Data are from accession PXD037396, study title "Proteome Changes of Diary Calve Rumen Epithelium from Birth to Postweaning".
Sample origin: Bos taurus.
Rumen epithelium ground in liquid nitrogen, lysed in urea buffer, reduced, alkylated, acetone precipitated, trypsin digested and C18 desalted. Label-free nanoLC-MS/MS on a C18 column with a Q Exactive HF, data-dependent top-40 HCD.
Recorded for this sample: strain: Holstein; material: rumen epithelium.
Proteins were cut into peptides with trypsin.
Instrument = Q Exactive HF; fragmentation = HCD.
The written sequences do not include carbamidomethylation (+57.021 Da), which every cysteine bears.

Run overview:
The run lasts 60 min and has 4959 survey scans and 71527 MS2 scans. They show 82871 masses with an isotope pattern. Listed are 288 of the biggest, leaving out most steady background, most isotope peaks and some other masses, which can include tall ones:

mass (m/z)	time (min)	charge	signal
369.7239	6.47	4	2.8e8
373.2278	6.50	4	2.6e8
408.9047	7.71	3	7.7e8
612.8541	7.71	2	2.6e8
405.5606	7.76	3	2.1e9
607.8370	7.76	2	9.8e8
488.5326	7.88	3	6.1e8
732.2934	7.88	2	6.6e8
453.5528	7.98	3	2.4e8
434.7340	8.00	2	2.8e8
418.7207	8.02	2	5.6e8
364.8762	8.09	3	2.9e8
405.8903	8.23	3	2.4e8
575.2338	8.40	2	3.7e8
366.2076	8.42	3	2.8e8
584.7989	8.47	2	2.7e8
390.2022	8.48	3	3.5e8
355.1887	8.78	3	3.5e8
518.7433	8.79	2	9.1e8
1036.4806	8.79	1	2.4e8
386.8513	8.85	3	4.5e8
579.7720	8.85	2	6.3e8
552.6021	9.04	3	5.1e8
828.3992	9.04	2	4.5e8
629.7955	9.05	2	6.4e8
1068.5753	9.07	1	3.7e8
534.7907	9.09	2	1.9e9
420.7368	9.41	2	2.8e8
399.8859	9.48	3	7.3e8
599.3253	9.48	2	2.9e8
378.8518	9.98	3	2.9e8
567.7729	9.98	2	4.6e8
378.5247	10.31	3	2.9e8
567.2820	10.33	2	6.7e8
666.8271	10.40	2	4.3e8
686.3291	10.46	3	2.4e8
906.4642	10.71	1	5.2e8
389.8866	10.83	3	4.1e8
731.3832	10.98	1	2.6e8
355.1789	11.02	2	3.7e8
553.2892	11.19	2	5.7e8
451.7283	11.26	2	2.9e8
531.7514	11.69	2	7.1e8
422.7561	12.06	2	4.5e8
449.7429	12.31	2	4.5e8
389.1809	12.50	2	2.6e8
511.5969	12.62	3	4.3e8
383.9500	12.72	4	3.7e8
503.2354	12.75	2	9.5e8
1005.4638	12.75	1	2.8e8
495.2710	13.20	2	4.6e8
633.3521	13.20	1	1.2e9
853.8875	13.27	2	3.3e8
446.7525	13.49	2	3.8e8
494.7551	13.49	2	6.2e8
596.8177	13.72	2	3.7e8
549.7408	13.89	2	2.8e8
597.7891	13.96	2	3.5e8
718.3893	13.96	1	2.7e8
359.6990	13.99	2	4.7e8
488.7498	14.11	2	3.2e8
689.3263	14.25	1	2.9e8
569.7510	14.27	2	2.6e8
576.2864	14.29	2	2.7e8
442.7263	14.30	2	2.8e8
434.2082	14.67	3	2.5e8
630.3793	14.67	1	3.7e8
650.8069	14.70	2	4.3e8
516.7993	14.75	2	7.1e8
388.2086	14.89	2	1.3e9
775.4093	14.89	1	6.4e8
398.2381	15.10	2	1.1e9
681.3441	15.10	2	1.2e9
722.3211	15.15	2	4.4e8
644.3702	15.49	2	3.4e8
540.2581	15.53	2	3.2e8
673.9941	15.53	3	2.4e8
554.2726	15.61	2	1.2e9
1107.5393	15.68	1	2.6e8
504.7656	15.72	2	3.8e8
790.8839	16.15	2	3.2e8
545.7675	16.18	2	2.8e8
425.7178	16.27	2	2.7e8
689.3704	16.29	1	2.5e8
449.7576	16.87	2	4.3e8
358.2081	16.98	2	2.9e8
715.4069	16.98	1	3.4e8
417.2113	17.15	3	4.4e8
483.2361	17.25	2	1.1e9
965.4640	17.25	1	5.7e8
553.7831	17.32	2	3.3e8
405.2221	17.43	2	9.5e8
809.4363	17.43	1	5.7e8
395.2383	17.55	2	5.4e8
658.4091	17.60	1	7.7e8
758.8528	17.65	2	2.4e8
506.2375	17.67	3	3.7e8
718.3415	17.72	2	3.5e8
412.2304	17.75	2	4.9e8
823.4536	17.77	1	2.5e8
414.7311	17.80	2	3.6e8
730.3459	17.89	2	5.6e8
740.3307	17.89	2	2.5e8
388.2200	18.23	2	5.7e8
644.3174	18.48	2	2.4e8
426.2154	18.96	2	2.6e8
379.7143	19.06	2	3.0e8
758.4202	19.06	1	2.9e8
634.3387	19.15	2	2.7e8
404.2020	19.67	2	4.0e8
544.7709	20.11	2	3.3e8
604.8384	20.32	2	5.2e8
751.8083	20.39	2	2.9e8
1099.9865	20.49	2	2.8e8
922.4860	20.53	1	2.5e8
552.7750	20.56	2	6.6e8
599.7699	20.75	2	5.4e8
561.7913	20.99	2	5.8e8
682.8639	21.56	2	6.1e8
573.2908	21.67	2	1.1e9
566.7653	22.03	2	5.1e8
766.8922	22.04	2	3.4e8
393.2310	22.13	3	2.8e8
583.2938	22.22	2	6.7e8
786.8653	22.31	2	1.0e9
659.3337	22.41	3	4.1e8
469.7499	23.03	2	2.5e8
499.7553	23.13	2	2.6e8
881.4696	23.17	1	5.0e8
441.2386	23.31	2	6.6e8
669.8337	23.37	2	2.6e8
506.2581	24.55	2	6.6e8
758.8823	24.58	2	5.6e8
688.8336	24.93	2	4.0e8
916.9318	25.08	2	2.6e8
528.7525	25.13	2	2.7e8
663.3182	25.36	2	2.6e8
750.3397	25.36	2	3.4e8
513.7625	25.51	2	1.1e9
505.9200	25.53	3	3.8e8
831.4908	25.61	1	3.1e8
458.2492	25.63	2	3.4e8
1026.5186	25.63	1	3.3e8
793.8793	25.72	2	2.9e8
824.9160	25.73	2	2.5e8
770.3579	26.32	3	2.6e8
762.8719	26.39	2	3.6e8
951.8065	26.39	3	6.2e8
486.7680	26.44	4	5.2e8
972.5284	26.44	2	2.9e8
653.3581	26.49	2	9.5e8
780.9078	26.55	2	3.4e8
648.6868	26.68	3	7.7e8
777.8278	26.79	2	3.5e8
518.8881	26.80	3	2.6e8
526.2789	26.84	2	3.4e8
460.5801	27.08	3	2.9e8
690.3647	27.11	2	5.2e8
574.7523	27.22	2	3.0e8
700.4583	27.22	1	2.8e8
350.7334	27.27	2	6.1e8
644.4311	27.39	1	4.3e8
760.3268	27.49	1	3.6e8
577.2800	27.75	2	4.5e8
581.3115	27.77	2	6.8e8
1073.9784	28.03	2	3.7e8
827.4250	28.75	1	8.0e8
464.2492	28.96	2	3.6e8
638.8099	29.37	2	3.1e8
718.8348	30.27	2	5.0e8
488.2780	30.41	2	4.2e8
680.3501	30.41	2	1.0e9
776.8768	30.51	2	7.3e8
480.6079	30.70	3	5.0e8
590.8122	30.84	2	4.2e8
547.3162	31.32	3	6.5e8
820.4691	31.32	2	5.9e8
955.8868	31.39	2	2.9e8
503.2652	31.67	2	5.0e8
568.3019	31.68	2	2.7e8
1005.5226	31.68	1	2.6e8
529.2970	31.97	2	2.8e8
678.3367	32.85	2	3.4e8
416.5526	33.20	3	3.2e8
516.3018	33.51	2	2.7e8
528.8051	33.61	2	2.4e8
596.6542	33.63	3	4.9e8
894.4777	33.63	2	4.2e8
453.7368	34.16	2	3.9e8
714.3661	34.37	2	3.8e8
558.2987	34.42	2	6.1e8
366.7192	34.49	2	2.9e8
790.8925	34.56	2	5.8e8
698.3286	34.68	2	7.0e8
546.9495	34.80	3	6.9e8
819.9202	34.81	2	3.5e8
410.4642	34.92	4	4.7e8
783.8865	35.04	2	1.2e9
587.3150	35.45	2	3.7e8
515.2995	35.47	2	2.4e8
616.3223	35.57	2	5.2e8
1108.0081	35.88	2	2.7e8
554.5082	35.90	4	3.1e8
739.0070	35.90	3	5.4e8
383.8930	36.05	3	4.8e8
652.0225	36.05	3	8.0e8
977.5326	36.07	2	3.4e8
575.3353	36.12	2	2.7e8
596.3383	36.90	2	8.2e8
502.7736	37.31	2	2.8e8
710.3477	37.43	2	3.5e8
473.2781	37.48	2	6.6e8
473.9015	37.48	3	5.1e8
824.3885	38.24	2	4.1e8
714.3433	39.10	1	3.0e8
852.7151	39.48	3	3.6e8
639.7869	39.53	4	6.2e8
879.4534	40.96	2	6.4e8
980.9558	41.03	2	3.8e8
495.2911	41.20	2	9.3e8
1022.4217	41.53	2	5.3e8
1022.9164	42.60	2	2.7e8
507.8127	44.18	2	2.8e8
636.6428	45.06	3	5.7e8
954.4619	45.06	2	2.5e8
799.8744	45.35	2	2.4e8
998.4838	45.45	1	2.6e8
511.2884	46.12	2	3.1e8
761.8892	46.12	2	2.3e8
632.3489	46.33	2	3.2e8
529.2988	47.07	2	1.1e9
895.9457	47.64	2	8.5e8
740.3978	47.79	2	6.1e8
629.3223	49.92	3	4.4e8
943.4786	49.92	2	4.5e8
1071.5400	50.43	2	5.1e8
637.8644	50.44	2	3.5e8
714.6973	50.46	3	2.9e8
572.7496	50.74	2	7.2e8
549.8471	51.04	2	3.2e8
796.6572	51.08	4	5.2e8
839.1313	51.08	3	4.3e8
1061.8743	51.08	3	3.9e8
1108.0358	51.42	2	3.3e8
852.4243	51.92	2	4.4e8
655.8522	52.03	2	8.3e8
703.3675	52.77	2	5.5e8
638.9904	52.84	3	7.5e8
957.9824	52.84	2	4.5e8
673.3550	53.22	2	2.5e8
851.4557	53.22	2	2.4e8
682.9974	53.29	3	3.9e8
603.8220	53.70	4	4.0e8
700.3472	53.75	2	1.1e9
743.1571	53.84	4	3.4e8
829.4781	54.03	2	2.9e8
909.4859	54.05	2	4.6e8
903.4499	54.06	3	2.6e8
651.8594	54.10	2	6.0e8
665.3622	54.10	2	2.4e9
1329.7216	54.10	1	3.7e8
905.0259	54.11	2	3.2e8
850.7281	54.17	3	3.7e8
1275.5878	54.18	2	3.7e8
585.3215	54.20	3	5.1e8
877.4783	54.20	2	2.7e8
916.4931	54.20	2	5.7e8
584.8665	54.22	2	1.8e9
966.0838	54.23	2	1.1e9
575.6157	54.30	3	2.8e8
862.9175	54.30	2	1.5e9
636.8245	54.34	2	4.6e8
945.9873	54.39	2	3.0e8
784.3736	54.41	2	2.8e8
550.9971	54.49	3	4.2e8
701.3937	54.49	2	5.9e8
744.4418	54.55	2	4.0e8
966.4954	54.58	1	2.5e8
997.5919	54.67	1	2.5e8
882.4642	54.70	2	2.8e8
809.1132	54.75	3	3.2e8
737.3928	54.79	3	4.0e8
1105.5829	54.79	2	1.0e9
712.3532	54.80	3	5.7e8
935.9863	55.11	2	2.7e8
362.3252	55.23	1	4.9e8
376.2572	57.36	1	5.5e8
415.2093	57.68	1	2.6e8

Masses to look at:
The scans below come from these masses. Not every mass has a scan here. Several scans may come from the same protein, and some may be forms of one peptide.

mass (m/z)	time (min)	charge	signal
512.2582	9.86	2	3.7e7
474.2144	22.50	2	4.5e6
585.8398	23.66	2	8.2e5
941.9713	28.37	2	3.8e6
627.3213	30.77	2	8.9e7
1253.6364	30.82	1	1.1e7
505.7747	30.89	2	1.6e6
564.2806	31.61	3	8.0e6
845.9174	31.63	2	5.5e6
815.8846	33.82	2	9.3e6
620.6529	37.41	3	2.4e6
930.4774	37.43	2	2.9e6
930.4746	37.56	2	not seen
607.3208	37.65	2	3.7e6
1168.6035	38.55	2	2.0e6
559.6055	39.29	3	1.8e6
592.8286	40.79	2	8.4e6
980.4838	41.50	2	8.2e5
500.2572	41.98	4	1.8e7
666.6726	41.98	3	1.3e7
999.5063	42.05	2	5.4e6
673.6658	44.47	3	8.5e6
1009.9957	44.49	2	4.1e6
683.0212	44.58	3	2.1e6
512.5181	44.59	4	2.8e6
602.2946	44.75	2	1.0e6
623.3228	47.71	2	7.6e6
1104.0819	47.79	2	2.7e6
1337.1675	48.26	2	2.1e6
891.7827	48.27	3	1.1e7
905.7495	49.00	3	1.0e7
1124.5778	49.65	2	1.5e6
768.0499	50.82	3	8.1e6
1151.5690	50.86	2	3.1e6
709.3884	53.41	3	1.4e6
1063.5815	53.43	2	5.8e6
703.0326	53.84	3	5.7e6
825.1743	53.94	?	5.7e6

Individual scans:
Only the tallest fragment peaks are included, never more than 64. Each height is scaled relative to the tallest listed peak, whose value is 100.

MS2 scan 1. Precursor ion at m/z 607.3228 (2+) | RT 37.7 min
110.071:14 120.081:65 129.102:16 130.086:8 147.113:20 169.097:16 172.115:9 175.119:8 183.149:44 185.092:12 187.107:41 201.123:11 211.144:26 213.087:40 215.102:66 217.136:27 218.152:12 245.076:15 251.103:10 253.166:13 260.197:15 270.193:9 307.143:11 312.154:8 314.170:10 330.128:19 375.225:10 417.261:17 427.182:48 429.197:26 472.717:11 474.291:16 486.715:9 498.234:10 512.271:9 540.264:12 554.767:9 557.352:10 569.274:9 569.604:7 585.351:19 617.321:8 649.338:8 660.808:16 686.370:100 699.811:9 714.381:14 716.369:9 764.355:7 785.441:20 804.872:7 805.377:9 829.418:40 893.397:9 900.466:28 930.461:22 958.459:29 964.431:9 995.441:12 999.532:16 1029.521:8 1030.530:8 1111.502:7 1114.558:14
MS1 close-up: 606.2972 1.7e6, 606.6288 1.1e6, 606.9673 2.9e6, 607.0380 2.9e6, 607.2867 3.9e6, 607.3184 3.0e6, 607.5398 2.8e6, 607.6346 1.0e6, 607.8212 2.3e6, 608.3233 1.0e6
Fragment matches:
129.10: y1-H2O
130.09: y1-NH3
147.11: y1
187.11: a2
215.10: b2
260.20: y2
312.15: DVP internal
314.17: b3
330.13: DVD internal
375.23: y3
427.18: DVPD internal
429.20: b4
474.29: y4
540.26: PDVDI internal
686.37: y6
785.44: y7
900.47: y8
999.53: y9
1114.56: y10
Putative peptide: VDVDVPDVDIK (0.99)
From: AHNAK nucleoprotein (AHNAK, A0A3Q1NE82)

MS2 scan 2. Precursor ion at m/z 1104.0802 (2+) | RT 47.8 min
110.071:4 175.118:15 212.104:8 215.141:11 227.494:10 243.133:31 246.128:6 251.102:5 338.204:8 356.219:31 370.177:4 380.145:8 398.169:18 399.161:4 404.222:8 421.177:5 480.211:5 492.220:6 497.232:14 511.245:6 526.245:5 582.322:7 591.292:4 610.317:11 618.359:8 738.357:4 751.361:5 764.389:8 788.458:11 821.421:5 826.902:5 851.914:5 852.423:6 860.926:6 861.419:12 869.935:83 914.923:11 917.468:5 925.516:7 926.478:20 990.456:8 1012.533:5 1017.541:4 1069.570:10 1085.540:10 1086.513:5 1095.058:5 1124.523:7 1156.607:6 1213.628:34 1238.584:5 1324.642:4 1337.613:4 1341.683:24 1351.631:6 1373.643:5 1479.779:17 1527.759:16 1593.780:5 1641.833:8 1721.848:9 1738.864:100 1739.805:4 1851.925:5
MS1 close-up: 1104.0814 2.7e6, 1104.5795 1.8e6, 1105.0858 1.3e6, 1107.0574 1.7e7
Fragment matches:
110.07: imm. H
175.12: y1
212.10: PN internal
215.14: a2
243.13: b2
338.20: b3-H2O
356.22: b3
404.22: y3
618.36: y5
764.39: y14++
788.46: y7
821.42: y15++
860.93: y16-H2O++
861.42: y16-NH3++
869.94: y16++
917.47: y17-H2O++
925.52: y8
926.48: y17++
1069.57: y10
1095.06: precursor-H2O++
1156.61: y11
1213.63: y12
1324.64: y13-NH3
1341.68: y13
1527.76: y14
1641.83: y15
1721.85: y16-NH3
1738.86: y16
1851.93: y17
Putative peptide: ELLLPNWQGSGSHGLTITQR (0.99)
From: AHNAK nucleoprotein (AHNAK, A0A3Q1NE82)

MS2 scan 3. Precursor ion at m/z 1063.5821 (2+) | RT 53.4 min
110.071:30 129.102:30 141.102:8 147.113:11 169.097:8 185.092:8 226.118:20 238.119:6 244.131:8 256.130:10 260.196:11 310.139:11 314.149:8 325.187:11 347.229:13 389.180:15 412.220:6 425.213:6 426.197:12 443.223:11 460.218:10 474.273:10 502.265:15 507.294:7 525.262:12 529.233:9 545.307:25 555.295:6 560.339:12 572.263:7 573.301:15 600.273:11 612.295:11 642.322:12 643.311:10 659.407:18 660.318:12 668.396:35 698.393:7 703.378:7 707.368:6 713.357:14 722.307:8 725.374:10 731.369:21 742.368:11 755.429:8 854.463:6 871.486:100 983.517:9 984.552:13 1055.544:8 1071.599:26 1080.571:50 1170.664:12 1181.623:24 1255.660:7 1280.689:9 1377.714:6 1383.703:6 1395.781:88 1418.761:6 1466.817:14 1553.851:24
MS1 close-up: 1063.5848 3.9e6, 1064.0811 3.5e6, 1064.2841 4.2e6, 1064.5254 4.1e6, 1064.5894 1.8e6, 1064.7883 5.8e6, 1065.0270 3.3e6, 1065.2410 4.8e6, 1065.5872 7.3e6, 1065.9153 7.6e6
Fragment matches:
129.10: y1-H2O
141.10: a2
147.11: y1
169.10: b2
185.09: PS internal
226.12: PQ internal
238.12: b3-H2O
256.13: b3
260.20: y2
325.19: PQV internal
347.23: y3
389.18: PSFG internal
412.22: PQVS internal
426.20: PDVN internal
460.22: b5
502.27: PSFGI internal
525.26: PDVNV internal
545.31: a6
555.30: b6-H2O
560.34: y5
573.30: b6
612.30: PDVNVS internal
642.32: b7-H2O
659.41: y6
698.39: y13++
703.38: a8
713.36: b8-H2O
731.37: b8
854.46: y8-NH3
871.49: y8
1055.54: b11
1071.60: y10
1170.66: y11
1255.66: b13
1395.78: y13
1466.82: y14
1553.85: y15
Putative peptide: APSFGISAPQVSIPDVNVSLK (0.99)
From: AHNAK nucleoprotein (AHNAK, A0A3Q1NE82)
Likely also present: ADKQEAVFENLDKPGETQVISYEMLHVTPPMSPPDVLK [z=4] - b4 443.22, b5 572.26, y6 668.40, b7 742.37, y7 755.43, y9 983.52, y10 1080.57, y11 1181.62, y12 1280.69

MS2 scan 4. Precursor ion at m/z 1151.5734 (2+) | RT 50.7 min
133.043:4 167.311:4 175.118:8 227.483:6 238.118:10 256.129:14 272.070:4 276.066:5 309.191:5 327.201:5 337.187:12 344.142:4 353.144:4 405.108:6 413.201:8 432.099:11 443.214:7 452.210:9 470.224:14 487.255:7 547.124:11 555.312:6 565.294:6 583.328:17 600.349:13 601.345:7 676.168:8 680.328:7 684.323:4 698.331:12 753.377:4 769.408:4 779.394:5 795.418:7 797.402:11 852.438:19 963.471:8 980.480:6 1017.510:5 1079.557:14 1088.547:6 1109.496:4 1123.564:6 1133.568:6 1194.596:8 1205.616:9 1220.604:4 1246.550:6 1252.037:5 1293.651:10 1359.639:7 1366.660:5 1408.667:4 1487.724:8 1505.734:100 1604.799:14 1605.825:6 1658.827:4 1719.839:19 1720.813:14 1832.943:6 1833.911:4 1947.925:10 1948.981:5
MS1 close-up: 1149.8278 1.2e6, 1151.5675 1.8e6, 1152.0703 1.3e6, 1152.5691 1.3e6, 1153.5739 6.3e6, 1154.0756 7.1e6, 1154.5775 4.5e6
Fragment matches:
344.14: DID internal
443.21: VDID internal
583.33: y4
753.38: y13++
779.39: b8-NH3
795.42: y6
852.44: y7
963.47: y8-NH3
980.48: y8
1079.56: y9
1194.60: y10
1293.65: y11
1408.67: y12
1487.72: y13-H2O
1505.73: y13
Putative peptide: GPKVDIDAPDVDVQGPDWHLK picked at isotope +1 (0.90)
From: AHNAK nucleoprotein (AHNAK, A0A3Q1NE82)

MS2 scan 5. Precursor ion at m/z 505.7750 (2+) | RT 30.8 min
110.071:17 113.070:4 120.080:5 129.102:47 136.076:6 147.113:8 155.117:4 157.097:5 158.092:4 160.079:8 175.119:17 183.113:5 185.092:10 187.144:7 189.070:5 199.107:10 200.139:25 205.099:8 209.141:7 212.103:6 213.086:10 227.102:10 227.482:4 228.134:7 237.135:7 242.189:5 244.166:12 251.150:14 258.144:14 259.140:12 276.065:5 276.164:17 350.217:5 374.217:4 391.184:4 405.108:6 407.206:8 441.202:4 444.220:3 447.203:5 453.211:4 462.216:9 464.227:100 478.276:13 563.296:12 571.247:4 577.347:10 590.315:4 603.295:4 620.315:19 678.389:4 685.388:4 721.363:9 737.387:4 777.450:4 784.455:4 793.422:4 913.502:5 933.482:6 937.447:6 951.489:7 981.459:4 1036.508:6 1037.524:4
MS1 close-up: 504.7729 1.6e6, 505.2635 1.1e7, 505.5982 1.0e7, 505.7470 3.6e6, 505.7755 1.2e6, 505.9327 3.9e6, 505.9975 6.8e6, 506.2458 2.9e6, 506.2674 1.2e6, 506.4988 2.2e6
Fragment matches:
129.10: y1-H2O
147.11: y1
199.11: a2
227.10: b2
244.17: y2
441.20: b4
685.39: y6
784.46: y7
913.50: y8
Putative peptide: PEVDVNLPK (0.85); else something unlisted (0.15)
From: AHNAK nucleoprotein (AHNAK, A0A3Q1NE82)

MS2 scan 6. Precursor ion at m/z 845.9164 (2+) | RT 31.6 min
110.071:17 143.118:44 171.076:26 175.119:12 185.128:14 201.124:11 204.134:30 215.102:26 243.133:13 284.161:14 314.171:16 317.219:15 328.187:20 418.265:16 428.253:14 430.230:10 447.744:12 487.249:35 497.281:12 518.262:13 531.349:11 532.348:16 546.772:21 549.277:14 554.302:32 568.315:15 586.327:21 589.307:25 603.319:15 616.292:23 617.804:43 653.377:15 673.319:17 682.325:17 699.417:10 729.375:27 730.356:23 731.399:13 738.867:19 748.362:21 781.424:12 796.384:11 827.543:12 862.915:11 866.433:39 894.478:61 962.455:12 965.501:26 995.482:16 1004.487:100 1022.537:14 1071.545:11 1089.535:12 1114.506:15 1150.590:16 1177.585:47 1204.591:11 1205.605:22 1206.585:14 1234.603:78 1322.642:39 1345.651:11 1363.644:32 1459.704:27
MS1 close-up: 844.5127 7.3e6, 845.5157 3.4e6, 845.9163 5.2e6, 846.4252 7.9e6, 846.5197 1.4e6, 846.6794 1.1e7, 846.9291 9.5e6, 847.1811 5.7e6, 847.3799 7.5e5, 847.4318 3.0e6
Fragment matches:
110.07: imm. H
204.13: y2
215.10: b2
243.13: IE internal
328.19: b3
430.23: y4
487.25: y5
616.29: y6
617.80: y12++
673.32: y13-H2O++
682.33: y13++
729.38: y7
730.36: y14-NH3++
738.87: y14++
796.38: y15++
866.43: y8
962.46: b9
965.50: y9
1177.59: y11
1204.59: b11
1234.60: y12
1363.64: y13
1459.70: y14-NH3
Putative peptide: VDIEGPDVHLEGPEGK (0.99)
From: AHNAK nucleoprotein (AHNAK, A0A3Q1NE82)

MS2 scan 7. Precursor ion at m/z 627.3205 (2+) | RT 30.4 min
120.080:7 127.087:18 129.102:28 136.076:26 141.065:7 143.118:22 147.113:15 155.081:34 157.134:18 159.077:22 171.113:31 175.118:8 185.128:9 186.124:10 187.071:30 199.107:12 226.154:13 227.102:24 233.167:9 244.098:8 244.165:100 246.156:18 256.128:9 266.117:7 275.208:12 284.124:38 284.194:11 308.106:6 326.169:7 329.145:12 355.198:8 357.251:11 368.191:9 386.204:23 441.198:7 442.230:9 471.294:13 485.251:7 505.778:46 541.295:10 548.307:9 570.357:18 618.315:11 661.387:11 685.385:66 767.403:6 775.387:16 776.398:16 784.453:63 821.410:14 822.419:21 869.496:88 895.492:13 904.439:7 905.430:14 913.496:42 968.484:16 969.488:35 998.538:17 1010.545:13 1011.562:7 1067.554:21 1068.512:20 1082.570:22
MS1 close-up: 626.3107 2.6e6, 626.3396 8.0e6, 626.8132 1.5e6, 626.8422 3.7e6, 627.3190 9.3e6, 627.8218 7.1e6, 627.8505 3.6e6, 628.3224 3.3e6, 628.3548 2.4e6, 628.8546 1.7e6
Against scan 5, the neutral mass is about 243.09 Da heavier. Shared peaks include scan 5's y1, y2, y6, y7 and y8.
Fragment matches:
129.10: y1-H2O
147.11: y1
159.08: a2
187.07: b2
226.15: y2-H2O
244.10: b3
244.17: y2
284.12: EGP internal
326.17: PEV internal
329.15: DVN internal
357.25: y3
441.20: PEVD internal
442.23: DVNL internal
471.29: y4
505.78: y9++
570.36: y5
618.32: precursor-H2O++
685.39: y6
784.45: y7
895.49: y8-H2O
913.50: y8
1010.55: y9
1067.55: y10
Putative peptide: GEGPEVDVNLPK (0.99)
From: AHNAK nucleoprotein (AHNAK, A0A3Q1NE82)

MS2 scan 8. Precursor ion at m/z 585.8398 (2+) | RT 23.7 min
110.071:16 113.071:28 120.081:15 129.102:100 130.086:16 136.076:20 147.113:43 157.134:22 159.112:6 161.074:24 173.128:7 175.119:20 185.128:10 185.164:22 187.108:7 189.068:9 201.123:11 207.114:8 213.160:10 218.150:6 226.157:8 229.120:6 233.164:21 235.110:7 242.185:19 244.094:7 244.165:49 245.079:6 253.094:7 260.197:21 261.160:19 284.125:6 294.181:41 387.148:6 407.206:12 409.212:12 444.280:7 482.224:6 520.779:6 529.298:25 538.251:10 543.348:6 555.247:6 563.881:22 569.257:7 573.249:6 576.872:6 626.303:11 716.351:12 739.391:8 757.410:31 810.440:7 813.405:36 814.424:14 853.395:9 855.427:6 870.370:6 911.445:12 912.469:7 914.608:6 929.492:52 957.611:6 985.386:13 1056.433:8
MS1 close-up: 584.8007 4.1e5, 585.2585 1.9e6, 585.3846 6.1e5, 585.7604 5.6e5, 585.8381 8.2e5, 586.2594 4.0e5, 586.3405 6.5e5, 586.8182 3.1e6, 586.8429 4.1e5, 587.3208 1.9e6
Fragment matches:
129.10: y1-H2O
130.09: y1-NH3
147.11: y1
242.19: b2
244.17: y2
387.15: GDVD internal
444.28: y4
520.78: y10-NH3++
529.30: y10++
543.35: y5
814.42: b8
912.47: y9-NH3
929.49: y9
Putative peptide: LKGDVDVSLPK (0.99)
From: AHNAK nucleoprotein (AHNAK, A0A3Q1NE82)

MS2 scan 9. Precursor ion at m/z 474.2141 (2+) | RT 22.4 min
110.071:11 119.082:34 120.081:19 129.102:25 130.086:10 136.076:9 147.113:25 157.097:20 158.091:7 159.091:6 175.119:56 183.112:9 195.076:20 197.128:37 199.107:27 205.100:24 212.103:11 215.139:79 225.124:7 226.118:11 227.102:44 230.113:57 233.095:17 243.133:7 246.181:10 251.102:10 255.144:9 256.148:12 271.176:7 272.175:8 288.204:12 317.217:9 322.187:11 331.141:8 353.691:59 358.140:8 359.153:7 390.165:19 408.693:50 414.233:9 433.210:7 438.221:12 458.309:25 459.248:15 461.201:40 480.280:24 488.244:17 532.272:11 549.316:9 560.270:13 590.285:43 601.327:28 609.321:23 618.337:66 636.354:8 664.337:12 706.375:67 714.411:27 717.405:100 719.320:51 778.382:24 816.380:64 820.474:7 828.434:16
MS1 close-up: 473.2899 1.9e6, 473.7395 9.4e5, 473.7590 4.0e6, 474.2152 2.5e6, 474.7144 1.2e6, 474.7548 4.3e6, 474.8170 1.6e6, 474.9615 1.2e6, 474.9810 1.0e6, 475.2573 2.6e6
Fragment matches:
110.07: imm. H
120.08: imm. F
158.09: y1-NH3
175.12: y1
322.19: y2
358.14: b3
408.69: y6++
459.25: y3
590.29: y4
816.38: y6
Putative peptide: MPEMHFR (0.99)
From: AHNAK nucleoprotein (AHNAK, A0A3Q1NE82)

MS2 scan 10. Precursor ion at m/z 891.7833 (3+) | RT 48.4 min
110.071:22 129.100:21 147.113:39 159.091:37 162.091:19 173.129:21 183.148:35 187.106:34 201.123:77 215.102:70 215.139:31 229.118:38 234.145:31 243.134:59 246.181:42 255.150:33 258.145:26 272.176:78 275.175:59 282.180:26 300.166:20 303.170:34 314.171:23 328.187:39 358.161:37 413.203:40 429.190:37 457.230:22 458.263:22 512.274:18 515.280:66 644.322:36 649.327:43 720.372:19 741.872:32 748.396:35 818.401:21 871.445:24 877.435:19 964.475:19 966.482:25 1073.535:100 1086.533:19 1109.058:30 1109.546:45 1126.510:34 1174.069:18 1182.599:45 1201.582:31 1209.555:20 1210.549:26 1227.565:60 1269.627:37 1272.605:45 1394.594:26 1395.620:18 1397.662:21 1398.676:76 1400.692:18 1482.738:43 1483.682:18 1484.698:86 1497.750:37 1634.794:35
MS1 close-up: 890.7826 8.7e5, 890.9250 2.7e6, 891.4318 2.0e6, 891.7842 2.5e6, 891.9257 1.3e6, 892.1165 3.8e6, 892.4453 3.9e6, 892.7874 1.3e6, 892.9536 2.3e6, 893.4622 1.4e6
Fragment matches:
110.07: imm. H
147.11: y1
187.11: a2
215.10: b2
246.18: y2
258.15: y5++
314.17: LEA internal
328.19: b3
358.16: DLE internal
413.20: PSLD internal
457.23: b4
458.26: y4
512.27: PSLDV internal
515.28: y5
644.32: y6
649.33: PSLDVH internal
871.45: y8
1073.54: y20++
1109.06: y21++
1182.60: y11
1269.63: y12
1398.68: y13
1497.75: y14
1634.79: y15
Putative peptide: VDLEAPSLDVHVESPDVNIEGPDVK (0.99)
From: AHNAK nucleoprotein (AHNAK, A0A3Q1NE82)

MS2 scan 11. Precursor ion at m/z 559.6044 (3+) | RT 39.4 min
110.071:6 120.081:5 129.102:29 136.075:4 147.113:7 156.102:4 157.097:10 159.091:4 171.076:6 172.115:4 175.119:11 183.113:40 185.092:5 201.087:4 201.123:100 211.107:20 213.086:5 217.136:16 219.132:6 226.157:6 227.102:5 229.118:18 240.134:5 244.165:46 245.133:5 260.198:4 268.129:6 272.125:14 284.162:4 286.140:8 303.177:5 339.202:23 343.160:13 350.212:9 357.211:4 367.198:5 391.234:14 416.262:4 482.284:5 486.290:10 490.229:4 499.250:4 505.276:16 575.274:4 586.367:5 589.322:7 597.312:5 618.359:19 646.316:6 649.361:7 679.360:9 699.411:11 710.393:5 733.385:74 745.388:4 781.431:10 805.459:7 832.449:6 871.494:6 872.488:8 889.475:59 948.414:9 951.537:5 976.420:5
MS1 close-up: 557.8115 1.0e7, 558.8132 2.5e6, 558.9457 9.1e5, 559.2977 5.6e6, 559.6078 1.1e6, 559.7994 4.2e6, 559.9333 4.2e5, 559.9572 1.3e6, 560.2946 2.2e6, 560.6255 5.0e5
Fragment matches:
129.10: y1-H2O
147.11: y1
575.27: y11++
Putative peptide: VDIEAPDVSLEGPEGK, carrying a sodium ion in place of a proton (+21.982 Da) at an undetermined site (0.35); else something unlisted (0.65)
From: AHNAK nucleoprotein (AHNAK, A0A3Q1NE82), if the peptide is right

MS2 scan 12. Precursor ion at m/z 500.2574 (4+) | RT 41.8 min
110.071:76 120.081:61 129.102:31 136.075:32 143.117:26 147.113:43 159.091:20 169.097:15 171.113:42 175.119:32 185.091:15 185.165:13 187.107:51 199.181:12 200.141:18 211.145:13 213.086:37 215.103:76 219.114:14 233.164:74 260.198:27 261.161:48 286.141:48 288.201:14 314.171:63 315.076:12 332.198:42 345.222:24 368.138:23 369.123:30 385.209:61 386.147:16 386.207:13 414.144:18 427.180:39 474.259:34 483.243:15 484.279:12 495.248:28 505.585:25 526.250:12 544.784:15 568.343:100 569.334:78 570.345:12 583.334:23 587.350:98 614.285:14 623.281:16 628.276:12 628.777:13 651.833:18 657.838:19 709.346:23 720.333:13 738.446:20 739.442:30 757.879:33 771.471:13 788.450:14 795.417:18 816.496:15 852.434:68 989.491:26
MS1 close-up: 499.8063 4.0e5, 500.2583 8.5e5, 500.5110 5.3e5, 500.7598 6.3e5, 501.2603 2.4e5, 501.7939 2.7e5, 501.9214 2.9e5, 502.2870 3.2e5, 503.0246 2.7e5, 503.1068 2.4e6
Fragment matches:
110.07: imm. H
129.10: y1-H2O
147.11: y1
159.09: imm. W
187.11: a2
215.10: b2
260.20: y2
286.14: DVA internal
314.17: b3
385.21: b4
427.18: PDVD internal
484.28: b5
495.25: y8++
505.59: y13+++
526.25: PDVDV internal
544.78: y9++
583.33: y4
651.83: y11++
709.35: y12++
757.88: y13++
795.42: b8
852.43: y7
989.49: y8
Putative peptide: VDVAVPDVDVHGPDWHLK (0.99)
From: AHNAK nucleoprotein (AHNAK, A0A3Q1NE82)

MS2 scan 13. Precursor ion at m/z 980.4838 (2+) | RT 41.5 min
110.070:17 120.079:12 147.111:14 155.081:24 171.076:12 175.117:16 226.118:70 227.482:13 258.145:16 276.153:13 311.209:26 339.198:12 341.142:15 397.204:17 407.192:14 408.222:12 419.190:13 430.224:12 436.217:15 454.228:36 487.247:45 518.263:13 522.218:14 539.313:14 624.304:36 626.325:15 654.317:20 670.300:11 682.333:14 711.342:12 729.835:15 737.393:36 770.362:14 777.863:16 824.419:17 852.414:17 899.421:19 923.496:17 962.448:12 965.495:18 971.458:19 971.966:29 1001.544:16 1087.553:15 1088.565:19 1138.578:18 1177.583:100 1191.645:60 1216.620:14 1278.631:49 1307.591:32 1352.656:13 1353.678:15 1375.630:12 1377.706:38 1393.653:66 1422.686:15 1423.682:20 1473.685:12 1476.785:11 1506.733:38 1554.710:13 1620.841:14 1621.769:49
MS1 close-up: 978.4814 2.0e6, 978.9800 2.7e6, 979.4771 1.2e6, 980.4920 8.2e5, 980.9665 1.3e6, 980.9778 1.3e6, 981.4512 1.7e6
Fragment matches:
110.07: imm. H
147.11: y1
155.08: b2
226.12: b3
339.20: b4
341.14: GPEG internal
397.20: PALD internal
430.22: y4
436.22: b5-H2O
454.23: b5
487.25: y5
624.30: y6
682.33: b7
737.39: y7
852.41: y8
965.50: y9
971.46: precursor-H2O++
971.97: precursor-NH3++
1177.58: y11
1278.63: y12
1375.63: y13-H2O
1393.65: y13
1473.69: b14
1506.73: y14
1621.77: y15
Putative peptide: GPALDIDTPDIDIHGPEGK (0.98)
From: AHNAK nucleoprotein (AHNAK, A0A3Q1NE82)

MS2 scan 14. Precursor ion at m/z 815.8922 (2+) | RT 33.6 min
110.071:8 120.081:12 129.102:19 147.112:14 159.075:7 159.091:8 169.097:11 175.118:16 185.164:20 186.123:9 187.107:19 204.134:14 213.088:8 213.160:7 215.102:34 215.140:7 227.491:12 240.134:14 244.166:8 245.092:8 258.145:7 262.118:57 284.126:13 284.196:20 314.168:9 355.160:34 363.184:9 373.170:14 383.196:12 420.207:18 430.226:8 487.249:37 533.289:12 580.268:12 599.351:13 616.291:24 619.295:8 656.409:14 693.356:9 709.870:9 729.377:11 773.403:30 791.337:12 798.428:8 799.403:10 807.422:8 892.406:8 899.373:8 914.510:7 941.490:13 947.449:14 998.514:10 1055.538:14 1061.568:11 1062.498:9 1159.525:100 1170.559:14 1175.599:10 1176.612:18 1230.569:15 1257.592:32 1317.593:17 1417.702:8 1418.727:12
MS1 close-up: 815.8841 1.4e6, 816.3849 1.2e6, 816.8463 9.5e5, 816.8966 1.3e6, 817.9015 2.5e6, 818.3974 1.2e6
Fragment matches:
129.10: y1-H2O
147.11: y1
186.12: y2-H2O
187.11: a2
204.13: y2
215.10: b2
240.13: VSA-H2O internal
258.15: VSA internal
284.13: APD internal
314.17: b3
373.17: DVSA internal
383.20: b4-H2O
430.23: y4
487.25: y5
580.27: y11++
616.29: y6
729.38: y7
947.45: y9
1159.53: y11
1230.57: y12
1317.59: y13
Putative peptide: VDVSAPDMSIEGPEGK (0.90)
From: AHNAK nucleoprotein (AHNAK, A0A3Q1NE82)

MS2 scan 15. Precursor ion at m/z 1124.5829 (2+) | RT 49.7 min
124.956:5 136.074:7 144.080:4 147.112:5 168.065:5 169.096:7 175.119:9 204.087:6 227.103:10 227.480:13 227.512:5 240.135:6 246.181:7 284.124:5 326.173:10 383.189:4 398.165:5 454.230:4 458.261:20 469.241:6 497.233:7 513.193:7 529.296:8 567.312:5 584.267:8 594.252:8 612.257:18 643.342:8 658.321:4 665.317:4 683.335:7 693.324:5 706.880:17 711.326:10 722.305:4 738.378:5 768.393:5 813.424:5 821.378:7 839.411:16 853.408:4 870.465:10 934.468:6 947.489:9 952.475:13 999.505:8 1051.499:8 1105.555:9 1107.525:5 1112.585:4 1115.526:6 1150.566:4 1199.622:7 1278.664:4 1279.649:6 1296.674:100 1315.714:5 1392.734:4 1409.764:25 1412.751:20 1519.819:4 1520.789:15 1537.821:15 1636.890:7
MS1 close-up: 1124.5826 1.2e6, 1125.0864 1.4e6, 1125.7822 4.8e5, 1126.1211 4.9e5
Fragment matches:
147.11: y1
169.10: AP internal
246.18: y2
284.12: APD internal
383.19: APDV internal
398.17: NAPD internal
458.26: y4
529.30: y5
584.27: a7
594.25: b7-H2O
612.26: b7
643.34: y6
683.34: a8
693.32: b8-H2O
711.33: b8
821.38: b9-H2O
870.47: y9
934.47: b10-H2O
947.49: y19++
952.48: b10
999.51: y10
1112.59: y11
1199.62: y12
1278.66: y13-H2O
1279.65: y13-NH3
1296.67: y13
1392.73: y14-NH3
1409.76: y14
1519.82: y15-H2O
1520.79: y15-NH3
1537.82: y15
1636.89: y16
Putative peptide: [Delta:H(2)C(2)]-VDGGGAEVQLPSLEGGLNAPDVK (0.35); else something unlisted (0.65)
From: AHNAK nucleoprotein (AHNAK, A0A3Q1NE82), if the peptide is right

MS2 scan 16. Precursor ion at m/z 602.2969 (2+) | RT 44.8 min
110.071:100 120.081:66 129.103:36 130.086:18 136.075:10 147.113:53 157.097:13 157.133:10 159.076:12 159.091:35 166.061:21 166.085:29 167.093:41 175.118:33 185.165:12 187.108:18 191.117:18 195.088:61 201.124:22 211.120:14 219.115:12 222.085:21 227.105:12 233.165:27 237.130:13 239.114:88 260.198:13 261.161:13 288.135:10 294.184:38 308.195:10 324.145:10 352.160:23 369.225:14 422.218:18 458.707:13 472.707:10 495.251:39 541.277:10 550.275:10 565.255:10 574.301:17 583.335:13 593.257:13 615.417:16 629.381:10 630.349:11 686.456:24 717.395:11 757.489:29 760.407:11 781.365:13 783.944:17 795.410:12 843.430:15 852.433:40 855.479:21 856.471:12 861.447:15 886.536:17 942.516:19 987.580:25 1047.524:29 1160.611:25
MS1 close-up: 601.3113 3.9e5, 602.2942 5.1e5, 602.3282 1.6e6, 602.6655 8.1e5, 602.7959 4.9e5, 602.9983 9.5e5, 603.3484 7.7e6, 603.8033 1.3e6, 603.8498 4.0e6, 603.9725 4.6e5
Relative to scan 12, the neutral mass is about 794.42 Da lighter. The peaks in common include scan 12's y1, y2, y4, y7 and y8++.
Fragment matches:
110.07: imm. H
129.10: y1-H2O
130.09: y1-NH3
147.11: y1
159.09: imm. W
187.11: a2
260.20: y2
352.16: b3
472.71: b8++
495.25: y8++
583.34: y4
795.41: y6
852.43: y7
Putative peptide: DVHGPDWHLK (0.99)
From: AHNAK nucleoprotein (AHNAK, A0A3Q1NE82)

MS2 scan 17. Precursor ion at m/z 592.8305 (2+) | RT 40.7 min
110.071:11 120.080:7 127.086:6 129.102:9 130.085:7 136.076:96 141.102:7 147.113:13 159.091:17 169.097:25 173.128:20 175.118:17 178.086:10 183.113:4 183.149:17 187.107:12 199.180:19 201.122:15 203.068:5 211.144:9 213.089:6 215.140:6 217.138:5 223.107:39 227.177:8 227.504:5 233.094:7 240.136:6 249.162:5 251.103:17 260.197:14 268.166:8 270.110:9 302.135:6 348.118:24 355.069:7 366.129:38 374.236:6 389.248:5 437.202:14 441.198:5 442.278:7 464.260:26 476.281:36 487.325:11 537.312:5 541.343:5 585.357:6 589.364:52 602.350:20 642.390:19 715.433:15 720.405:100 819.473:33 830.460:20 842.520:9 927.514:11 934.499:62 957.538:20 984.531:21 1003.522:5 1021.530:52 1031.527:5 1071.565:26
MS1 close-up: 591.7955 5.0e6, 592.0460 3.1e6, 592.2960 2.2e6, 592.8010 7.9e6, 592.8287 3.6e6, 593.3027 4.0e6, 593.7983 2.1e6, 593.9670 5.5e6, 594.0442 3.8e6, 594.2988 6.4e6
Fragment matches:
129.10: y1-H2O
130.09: y1-NH3
147.11: y1
173.13: a2
183.11: b2-H2O
201.12: b2
240.14: b3-H2O
260.20: y2
270.11: GPD internal
374.24: y3
441.20: PDLD internal
464.26: y8++
487.33: y4
602.35: y5
715.43: y6
830.46: y7
927.51: y8
984.53: y9
1021.53: b10-NH3
1071.57: y10
Putative peptide: ISGPDLDLNLK (0.99)
From: AHNAK nucleoprotein (AHNAK, A0A3Q1NE82)

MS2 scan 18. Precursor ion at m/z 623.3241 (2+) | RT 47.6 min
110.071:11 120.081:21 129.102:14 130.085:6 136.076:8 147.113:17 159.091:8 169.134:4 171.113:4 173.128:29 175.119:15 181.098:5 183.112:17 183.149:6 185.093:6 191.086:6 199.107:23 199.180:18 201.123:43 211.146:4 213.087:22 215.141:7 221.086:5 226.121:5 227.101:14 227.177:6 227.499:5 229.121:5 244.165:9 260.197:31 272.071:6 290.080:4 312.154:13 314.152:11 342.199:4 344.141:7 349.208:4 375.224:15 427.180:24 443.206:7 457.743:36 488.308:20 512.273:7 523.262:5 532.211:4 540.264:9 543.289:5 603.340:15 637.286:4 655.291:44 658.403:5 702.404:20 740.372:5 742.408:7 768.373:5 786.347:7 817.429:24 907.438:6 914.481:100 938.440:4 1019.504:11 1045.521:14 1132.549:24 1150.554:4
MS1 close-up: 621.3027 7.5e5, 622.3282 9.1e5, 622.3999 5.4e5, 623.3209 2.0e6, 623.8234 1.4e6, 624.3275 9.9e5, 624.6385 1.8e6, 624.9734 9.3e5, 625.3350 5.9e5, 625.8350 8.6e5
Fragment matches:
129.10: y1-H2O
130.09: y1-NH3
147.11: y1
173.13: a2
183.11: b2-H2O
185.09: PD-CO internal
201.12: b2
213.09: PD internal
260.20: y2
312.15: PDV internal
314.15: b3-H2O
375.22: y3
427.18: PDVD internal
457.74: y8++
488.31: y4
523.26: y9++
540.26: PDVDL internal
603.34: y5
655.29: PDVDLD internal
702.40: y6
817.43: y7
914.48: y8
1045.52: y9
1132.55: y10
Putative peptide: ISMPDVDLDLK (0.99)
From: AHNAK nucleoprotein (AHNAK, A0A3Q1NE82)

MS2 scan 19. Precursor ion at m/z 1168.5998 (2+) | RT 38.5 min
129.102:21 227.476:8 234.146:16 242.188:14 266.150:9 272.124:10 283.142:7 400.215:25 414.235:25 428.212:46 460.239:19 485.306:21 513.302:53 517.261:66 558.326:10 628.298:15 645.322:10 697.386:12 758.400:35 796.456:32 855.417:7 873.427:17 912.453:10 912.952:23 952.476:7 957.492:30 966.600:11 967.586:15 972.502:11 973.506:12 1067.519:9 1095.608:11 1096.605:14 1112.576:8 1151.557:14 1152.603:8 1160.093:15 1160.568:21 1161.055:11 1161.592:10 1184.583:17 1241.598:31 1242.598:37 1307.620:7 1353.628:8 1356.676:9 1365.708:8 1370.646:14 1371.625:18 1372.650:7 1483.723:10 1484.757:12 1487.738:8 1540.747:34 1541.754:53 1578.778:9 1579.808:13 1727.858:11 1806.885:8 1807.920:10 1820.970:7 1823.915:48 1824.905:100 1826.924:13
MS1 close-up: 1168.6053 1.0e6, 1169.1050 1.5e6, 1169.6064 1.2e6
Fragment matches:
129.10: y1-H2O
234.15: y2
242.19: b2
272.12: GDV internal
283.14: QGP internal
400.22: KGDV internal
414.24: b4
460.24: y4
485.31: a5
513.30: b5
517.26: y5
628.30: y6-NH3
645.32: y6
697.39: b7
758.40: y7
796.46: b8
855.42: y8-H2O
873.43: y8
912.45: y18++
972.50: y9
973.51: y9 13C
1095.61: b11
1096.61: b11 13C
1160.09: precursor-NH3++
1184.58: y11
1241.60: y12
1242.60: y12 13C
1353.63: y13-NH3
1370.65: y13
1483.72: y14
1540.75: y15
1541.75: y15 13C
1578.78: b16
1806.89: y18-NH3
1823.92: y18
1824.91: y18 13C
Putative peptide: IKGDVPSVGLEGPDVDLQGPESK (0.99)
From: AHNAK nucleoprotein (AHNAK, A0A3Q1NE82)

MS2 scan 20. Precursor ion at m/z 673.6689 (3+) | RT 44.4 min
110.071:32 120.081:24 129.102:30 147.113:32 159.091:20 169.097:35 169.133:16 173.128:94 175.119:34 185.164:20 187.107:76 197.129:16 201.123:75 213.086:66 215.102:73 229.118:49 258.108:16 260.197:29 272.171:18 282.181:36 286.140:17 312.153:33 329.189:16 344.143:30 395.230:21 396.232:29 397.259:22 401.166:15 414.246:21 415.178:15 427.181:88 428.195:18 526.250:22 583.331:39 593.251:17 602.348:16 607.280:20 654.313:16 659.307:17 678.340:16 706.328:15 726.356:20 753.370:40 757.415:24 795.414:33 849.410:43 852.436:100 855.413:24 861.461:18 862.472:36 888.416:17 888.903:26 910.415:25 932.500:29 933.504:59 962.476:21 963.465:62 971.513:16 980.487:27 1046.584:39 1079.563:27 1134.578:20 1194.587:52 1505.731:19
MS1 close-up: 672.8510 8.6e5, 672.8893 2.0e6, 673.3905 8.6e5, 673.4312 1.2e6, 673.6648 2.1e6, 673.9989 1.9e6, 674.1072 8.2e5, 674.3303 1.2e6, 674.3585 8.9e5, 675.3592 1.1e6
Fragment matches:
110.07: imm. H
129.10: y1-H2O
147.11: y1
159.09: imm. W
187.11: a2
215.10: b2
260.20: y2
312.15: PDV internal
344.14: DID internal
397.26: y3
415.18: DIDA internal
427.18: PDVD internal
526.25: PDVDV internal
583.33: y4
753.37: y13++
795.41: y6
852.44: y7
962.48: y8-H2O
963.47: y8-NH3
980.49: y8
1079.56: y9
1194.59: y10
1505.73: y13
Putative peptide: VDIDAPDVDVQGPDWHLK (0.99)
From: AHNAK nucleoprotein (AHNAK, A0A3Q1NE82)

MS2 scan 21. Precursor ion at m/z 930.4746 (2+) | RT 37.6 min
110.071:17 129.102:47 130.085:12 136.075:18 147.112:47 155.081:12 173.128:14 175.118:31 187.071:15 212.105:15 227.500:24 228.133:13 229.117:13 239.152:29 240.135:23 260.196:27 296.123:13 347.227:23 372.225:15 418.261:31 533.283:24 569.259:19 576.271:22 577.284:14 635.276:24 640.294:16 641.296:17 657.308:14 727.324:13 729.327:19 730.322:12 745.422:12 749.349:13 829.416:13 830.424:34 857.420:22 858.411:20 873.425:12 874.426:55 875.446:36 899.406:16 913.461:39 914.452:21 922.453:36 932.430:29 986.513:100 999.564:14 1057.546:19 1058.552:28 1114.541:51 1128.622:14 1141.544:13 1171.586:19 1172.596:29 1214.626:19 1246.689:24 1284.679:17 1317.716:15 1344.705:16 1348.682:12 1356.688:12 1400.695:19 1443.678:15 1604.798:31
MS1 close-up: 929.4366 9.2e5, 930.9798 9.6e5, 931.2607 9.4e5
Fragment matches:
129.10: y1-H2O
130.09: y1-NH3
147.11: y1
239.15: b2-H2O
240.14: b2-NH3
260.20: y2
347.23: y3
418.26: y4
533.28: y5
576.27: b5
577.28: y12-H2O++
857.42: b17++
874.43: b8
986.51: y10
1057.55: y11
1171.59: y12
1284.68: y13
Putative peptide: KQGFDLNAPGGEIDASLK (0.99)
From: AHNAK nucleoprotein (AHNAK, A0A3Q1NE82)

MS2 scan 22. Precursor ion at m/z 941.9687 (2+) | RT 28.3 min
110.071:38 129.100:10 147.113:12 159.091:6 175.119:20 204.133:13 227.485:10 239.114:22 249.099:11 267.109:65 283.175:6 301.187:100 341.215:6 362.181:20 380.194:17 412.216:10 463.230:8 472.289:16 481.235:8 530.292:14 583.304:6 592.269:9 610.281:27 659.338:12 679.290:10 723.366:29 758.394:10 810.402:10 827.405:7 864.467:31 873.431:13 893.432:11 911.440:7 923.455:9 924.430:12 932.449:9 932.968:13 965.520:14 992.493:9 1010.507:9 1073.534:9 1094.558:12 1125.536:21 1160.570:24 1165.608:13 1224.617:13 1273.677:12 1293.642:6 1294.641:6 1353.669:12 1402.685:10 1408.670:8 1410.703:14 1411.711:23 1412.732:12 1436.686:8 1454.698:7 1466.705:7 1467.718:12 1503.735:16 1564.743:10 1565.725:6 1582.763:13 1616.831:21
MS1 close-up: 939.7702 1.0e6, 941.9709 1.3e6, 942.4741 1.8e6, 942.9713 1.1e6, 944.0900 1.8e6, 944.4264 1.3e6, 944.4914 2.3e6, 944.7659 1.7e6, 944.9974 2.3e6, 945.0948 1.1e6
Fragment matches:
110.07: imm. H
129.10: y1-H2O
147.11: y1
204.13: y2
239.11: a2
249.10: b2-H2O
267.11: b2
283.18: y3-H2O
301.19: y3
362.18: b3-H2O
380.19: b3
412.22: y4-NH3
463.23: b4-H2O
481.24: b4
530.29: y5
592.27: b5-H2O
610.28: b5
659.34: y6
723.37: b6
758.39: y7
810.40: b7
873.43: y8
893.43: b8-H2O
911.44: b8
932.97: precursor-H2O++
992.49: b9-H2O
1010.51: b9
1073.53: y10
1125.54: b10
1160.57: y11
1224.62: b11
1273.68: y12
1353.67: b12
1402.69: y13
1436.69: b13-H2O
1454.70: b13
1503.74: y14
1564.74: b14-H2O
1565.73: b14-NH3
1582.76: b14
1616.83: y15
Putative peptide: HELTEISTVDVETQPGK (0.99)
From: AHNAK nucleoprotein (AHNAK, A0A3Q1NE82)

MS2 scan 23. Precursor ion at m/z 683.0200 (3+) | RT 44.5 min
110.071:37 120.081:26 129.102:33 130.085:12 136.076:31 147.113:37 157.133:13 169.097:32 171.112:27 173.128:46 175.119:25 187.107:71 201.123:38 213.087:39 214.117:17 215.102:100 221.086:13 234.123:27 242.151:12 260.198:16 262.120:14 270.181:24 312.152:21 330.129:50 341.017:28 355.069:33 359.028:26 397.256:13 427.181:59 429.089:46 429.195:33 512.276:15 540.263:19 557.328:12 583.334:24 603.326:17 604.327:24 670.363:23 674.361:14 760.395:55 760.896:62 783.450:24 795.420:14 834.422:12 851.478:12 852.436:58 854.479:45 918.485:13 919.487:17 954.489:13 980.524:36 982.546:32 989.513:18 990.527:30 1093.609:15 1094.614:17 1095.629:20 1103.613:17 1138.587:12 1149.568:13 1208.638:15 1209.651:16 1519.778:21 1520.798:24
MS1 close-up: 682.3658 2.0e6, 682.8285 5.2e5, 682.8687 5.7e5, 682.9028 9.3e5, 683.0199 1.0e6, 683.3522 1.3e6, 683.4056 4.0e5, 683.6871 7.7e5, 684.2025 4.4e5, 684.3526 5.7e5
Against scan 1, this peptide measures about 833.41 Da heavier. Recurring here: scan 1's b2, b4, y1 and y2. Shifted by that mass: scan 1's y3 to 1208.64 (y10 here), y6 to 1519.78 (y13 here).
Fragment matches:
110.07: imm. H
129.10: y1-H2O
130.09: y1-NH3
147.11: y1
187.11: a2
215.10: b2
260.20: y2
312.15: DVP internal
330.13: DVD internal
397.26: y3
427.18: DVPD internal
429.20: b4
540.26: PDVDI internal
583.33: y4
760.40: y13++
760.90: y13++ 13C
795.42: y6
834.42: y7-H2O
852.44: y7
980.52: y8
1093.61: y9
1094.61: y9 13C
1208.64: y10
1209.65: y10 13C
1519.78: y13
Putative peptide: VDVDVPDVDIKGPDWHLK (0.98)
From: AHNAK nucleoprotein (AHNAK, A0A3Q1NE82)
Likely also present: VAVLQALASTVHR [z=2] - b2 171.11, y1 175.12, b3 270.18, y6 670.36, y7 783.45, y8 854.48, y9 982.55, y10 1095.63

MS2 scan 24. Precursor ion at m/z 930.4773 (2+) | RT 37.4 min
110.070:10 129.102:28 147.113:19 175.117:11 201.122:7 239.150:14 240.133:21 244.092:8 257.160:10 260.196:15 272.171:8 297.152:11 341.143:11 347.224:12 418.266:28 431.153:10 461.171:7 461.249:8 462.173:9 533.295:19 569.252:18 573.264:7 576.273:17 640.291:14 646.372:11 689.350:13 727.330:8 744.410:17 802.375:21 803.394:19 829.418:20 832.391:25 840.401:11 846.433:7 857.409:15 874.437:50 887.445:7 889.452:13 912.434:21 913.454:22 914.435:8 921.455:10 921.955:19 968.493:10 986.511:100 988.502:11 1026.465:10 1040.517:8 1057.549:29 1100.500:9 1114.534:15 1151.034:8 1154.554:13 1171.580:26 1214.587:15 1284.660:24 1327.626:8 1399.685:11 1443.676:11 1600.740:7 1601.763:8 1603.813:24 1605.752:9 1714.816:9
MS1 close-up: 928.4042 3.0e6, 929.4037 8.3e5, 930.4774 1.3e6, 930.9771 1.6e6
The same precursor as scan 21 and at about the same time. Shared peaks include scan 21's y2, y3, y4, y5, y10, y11, y12 and y13.
Fragment matches:
129.10: y1-H2O
147.11: y1
201.12: SL internal
239.15: b2-H2O
240.13: b2-NH3
244.09: GGE internal
257.16: b2
260.20: y2
297.15: b3-NH3
341.14: PGGE internal
347.22: y3
418.27: y4
461.25: b4
533.30: y5
569.25: PGGEID internal
576.27: b5
646.37: y6
689.35: b6
803.39: b7
857.41: b17++
874.44: b8
889.45: y9
921.46: precursor-H2O++
921.96: precursor-NH3++
968.49: y10-H2O
986.51: y10
1040.52: y11-NH3
1057.55: y11
1154.55: y12-NH3
1171.58: y12
1214.59: b12
1284.66: y13
1399.69: y14
1600.74: b16
1603.81: y16
1714.82: y17-NH3
Putative peptide: KQGFDLNAPGGEIDASLK (0.99)
From: AHNAK nucleoprotein (AHNAK, A0A3Q1NE82)

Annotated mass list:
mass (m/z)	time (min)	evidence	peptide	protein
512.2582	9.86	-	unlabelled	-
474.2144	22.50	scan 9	MPEMHFR	AHNAK
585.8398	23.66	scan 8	LKGDVDVSLPK	AHNAK
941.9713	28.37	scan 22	HELTEISTVDVETQPGK	AHNAK
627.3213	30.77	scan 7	GEGPEVDVNLPK	AHNAK
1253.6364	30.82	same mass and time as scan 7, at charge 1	GEGPEVDVNLPK	AHNAK
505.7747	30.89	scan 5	PEVDVNLPK	AHNAK
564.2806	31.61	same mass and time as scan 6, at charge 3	VDIEGPDVHLEGPEGK	AHNAK
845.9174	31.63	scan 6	VDIEGPDVHLEGPEGK	AHNAK
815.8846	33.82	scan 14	VDVSAPDMSIEGPEGK	AHNAK
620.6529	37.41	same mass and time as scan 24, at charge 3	KQGFDLNAPGGEIDASLK	AHNAK
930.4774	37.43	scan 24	KQGFDLNAPGGEIDASLK	AHNAK
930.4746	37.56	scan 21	KQGFDLNAPGGEIDASLK	AHNAK
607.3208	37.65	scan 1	VDVDVPDVDIK	AHNAK
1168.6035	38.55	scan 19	IKGDVPSVGLEGPDVDLQGPESK	AHNAK
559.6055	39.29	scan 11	VDIEAPDVSLEGPEGK with a sodium ion in place of a proton (+21.982 Da) (unlocalised) (only a guess)	AHNAK, if the peptide is right
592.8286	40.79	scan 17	ISGPDLDLNLK	AHNAK
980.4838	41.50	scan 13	GPALDIDTPDIDIHGPEGK	AHNAK
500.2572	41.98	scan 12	VDVAVPDVDVHGPDWHLK	AHNAK
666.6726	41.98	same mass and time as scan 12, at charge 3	VDVAVPDVDVHGPDWHLK	AHNAK
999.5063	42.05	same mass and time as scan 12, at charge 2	VDVAVPDVDVHGPDWHLK	AHNAK
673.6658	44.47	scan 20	VDIDAPDVDVQGPDWHLK	AHNAK
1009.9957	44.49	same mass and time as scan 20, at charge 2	VDIDAPDVDVQGPDWHLK	AHNAK
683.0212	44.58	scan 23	VDVDVPDVDIKGPDWHLK	AHNAK
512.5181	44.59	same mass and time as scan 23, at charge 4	VDVDVPDVDIKGPDWHLK	AHNAK
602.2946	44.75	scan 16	DVHGPDWHLK	AHNAK
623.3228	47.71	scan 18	ISMPDVDLDLK	AHNAK
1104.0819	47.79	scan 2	ELLLPNWQGSGSHGLTITQR	AHNAK
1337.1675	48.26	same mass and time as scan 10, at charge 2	VDLEAPSLDVHVESPDVNIEGPDVK	AHNAK
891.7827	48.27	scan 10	VDLEAPSLDVHVESPDVNIEGPDVK	AHNAK
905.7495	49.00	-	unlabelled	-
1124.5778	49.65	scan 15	[Delta:H(2)C(2)]-VDGGGAEVQLPSLEGGLNAPDVK (only a guess)	AHNAK, if the peptide is right
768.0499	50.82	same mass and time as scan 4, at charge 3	GPKVDIDAPDVDVQGPDWHLK picked at isotope +1	AHNAK
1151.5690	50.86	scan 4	GPKVDIDAPDVDVQGPDWHLK picked at isotope +1	AHNAK
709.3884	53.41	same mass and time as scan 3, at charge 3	APSFGISAPQVSIPDVNVSLK	AHNAK
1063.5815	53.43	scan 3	APSFGISAPQVSIPDVNVSLK	AHNAK
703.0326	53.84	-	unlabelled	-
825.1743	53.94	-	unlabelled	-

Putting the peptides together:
- Scans 1, 2, 3, 4, 5, 6, 7, 8, 9, 10, 12, 13, 14, 16, 17, 18, 19, 20, 21, 22, 23 and 24: 21 peptides of AHNAK nucleoprotein (AHNAK, A0A3Q1NE82). These scans cover residues 10-29, 188-204, 787-802, 869-878, 894-905, 1059-1065, 1952-1969, 2544-2561, 2598-2613, 3555-3565, 3653-3673, 4299-4317, 4591-4601, 4691-4715, 4783-4800, 4928-4948, 4952-4974 and 5039-5049 of its 5640 residues. Scans 11 and 15 may belong here too.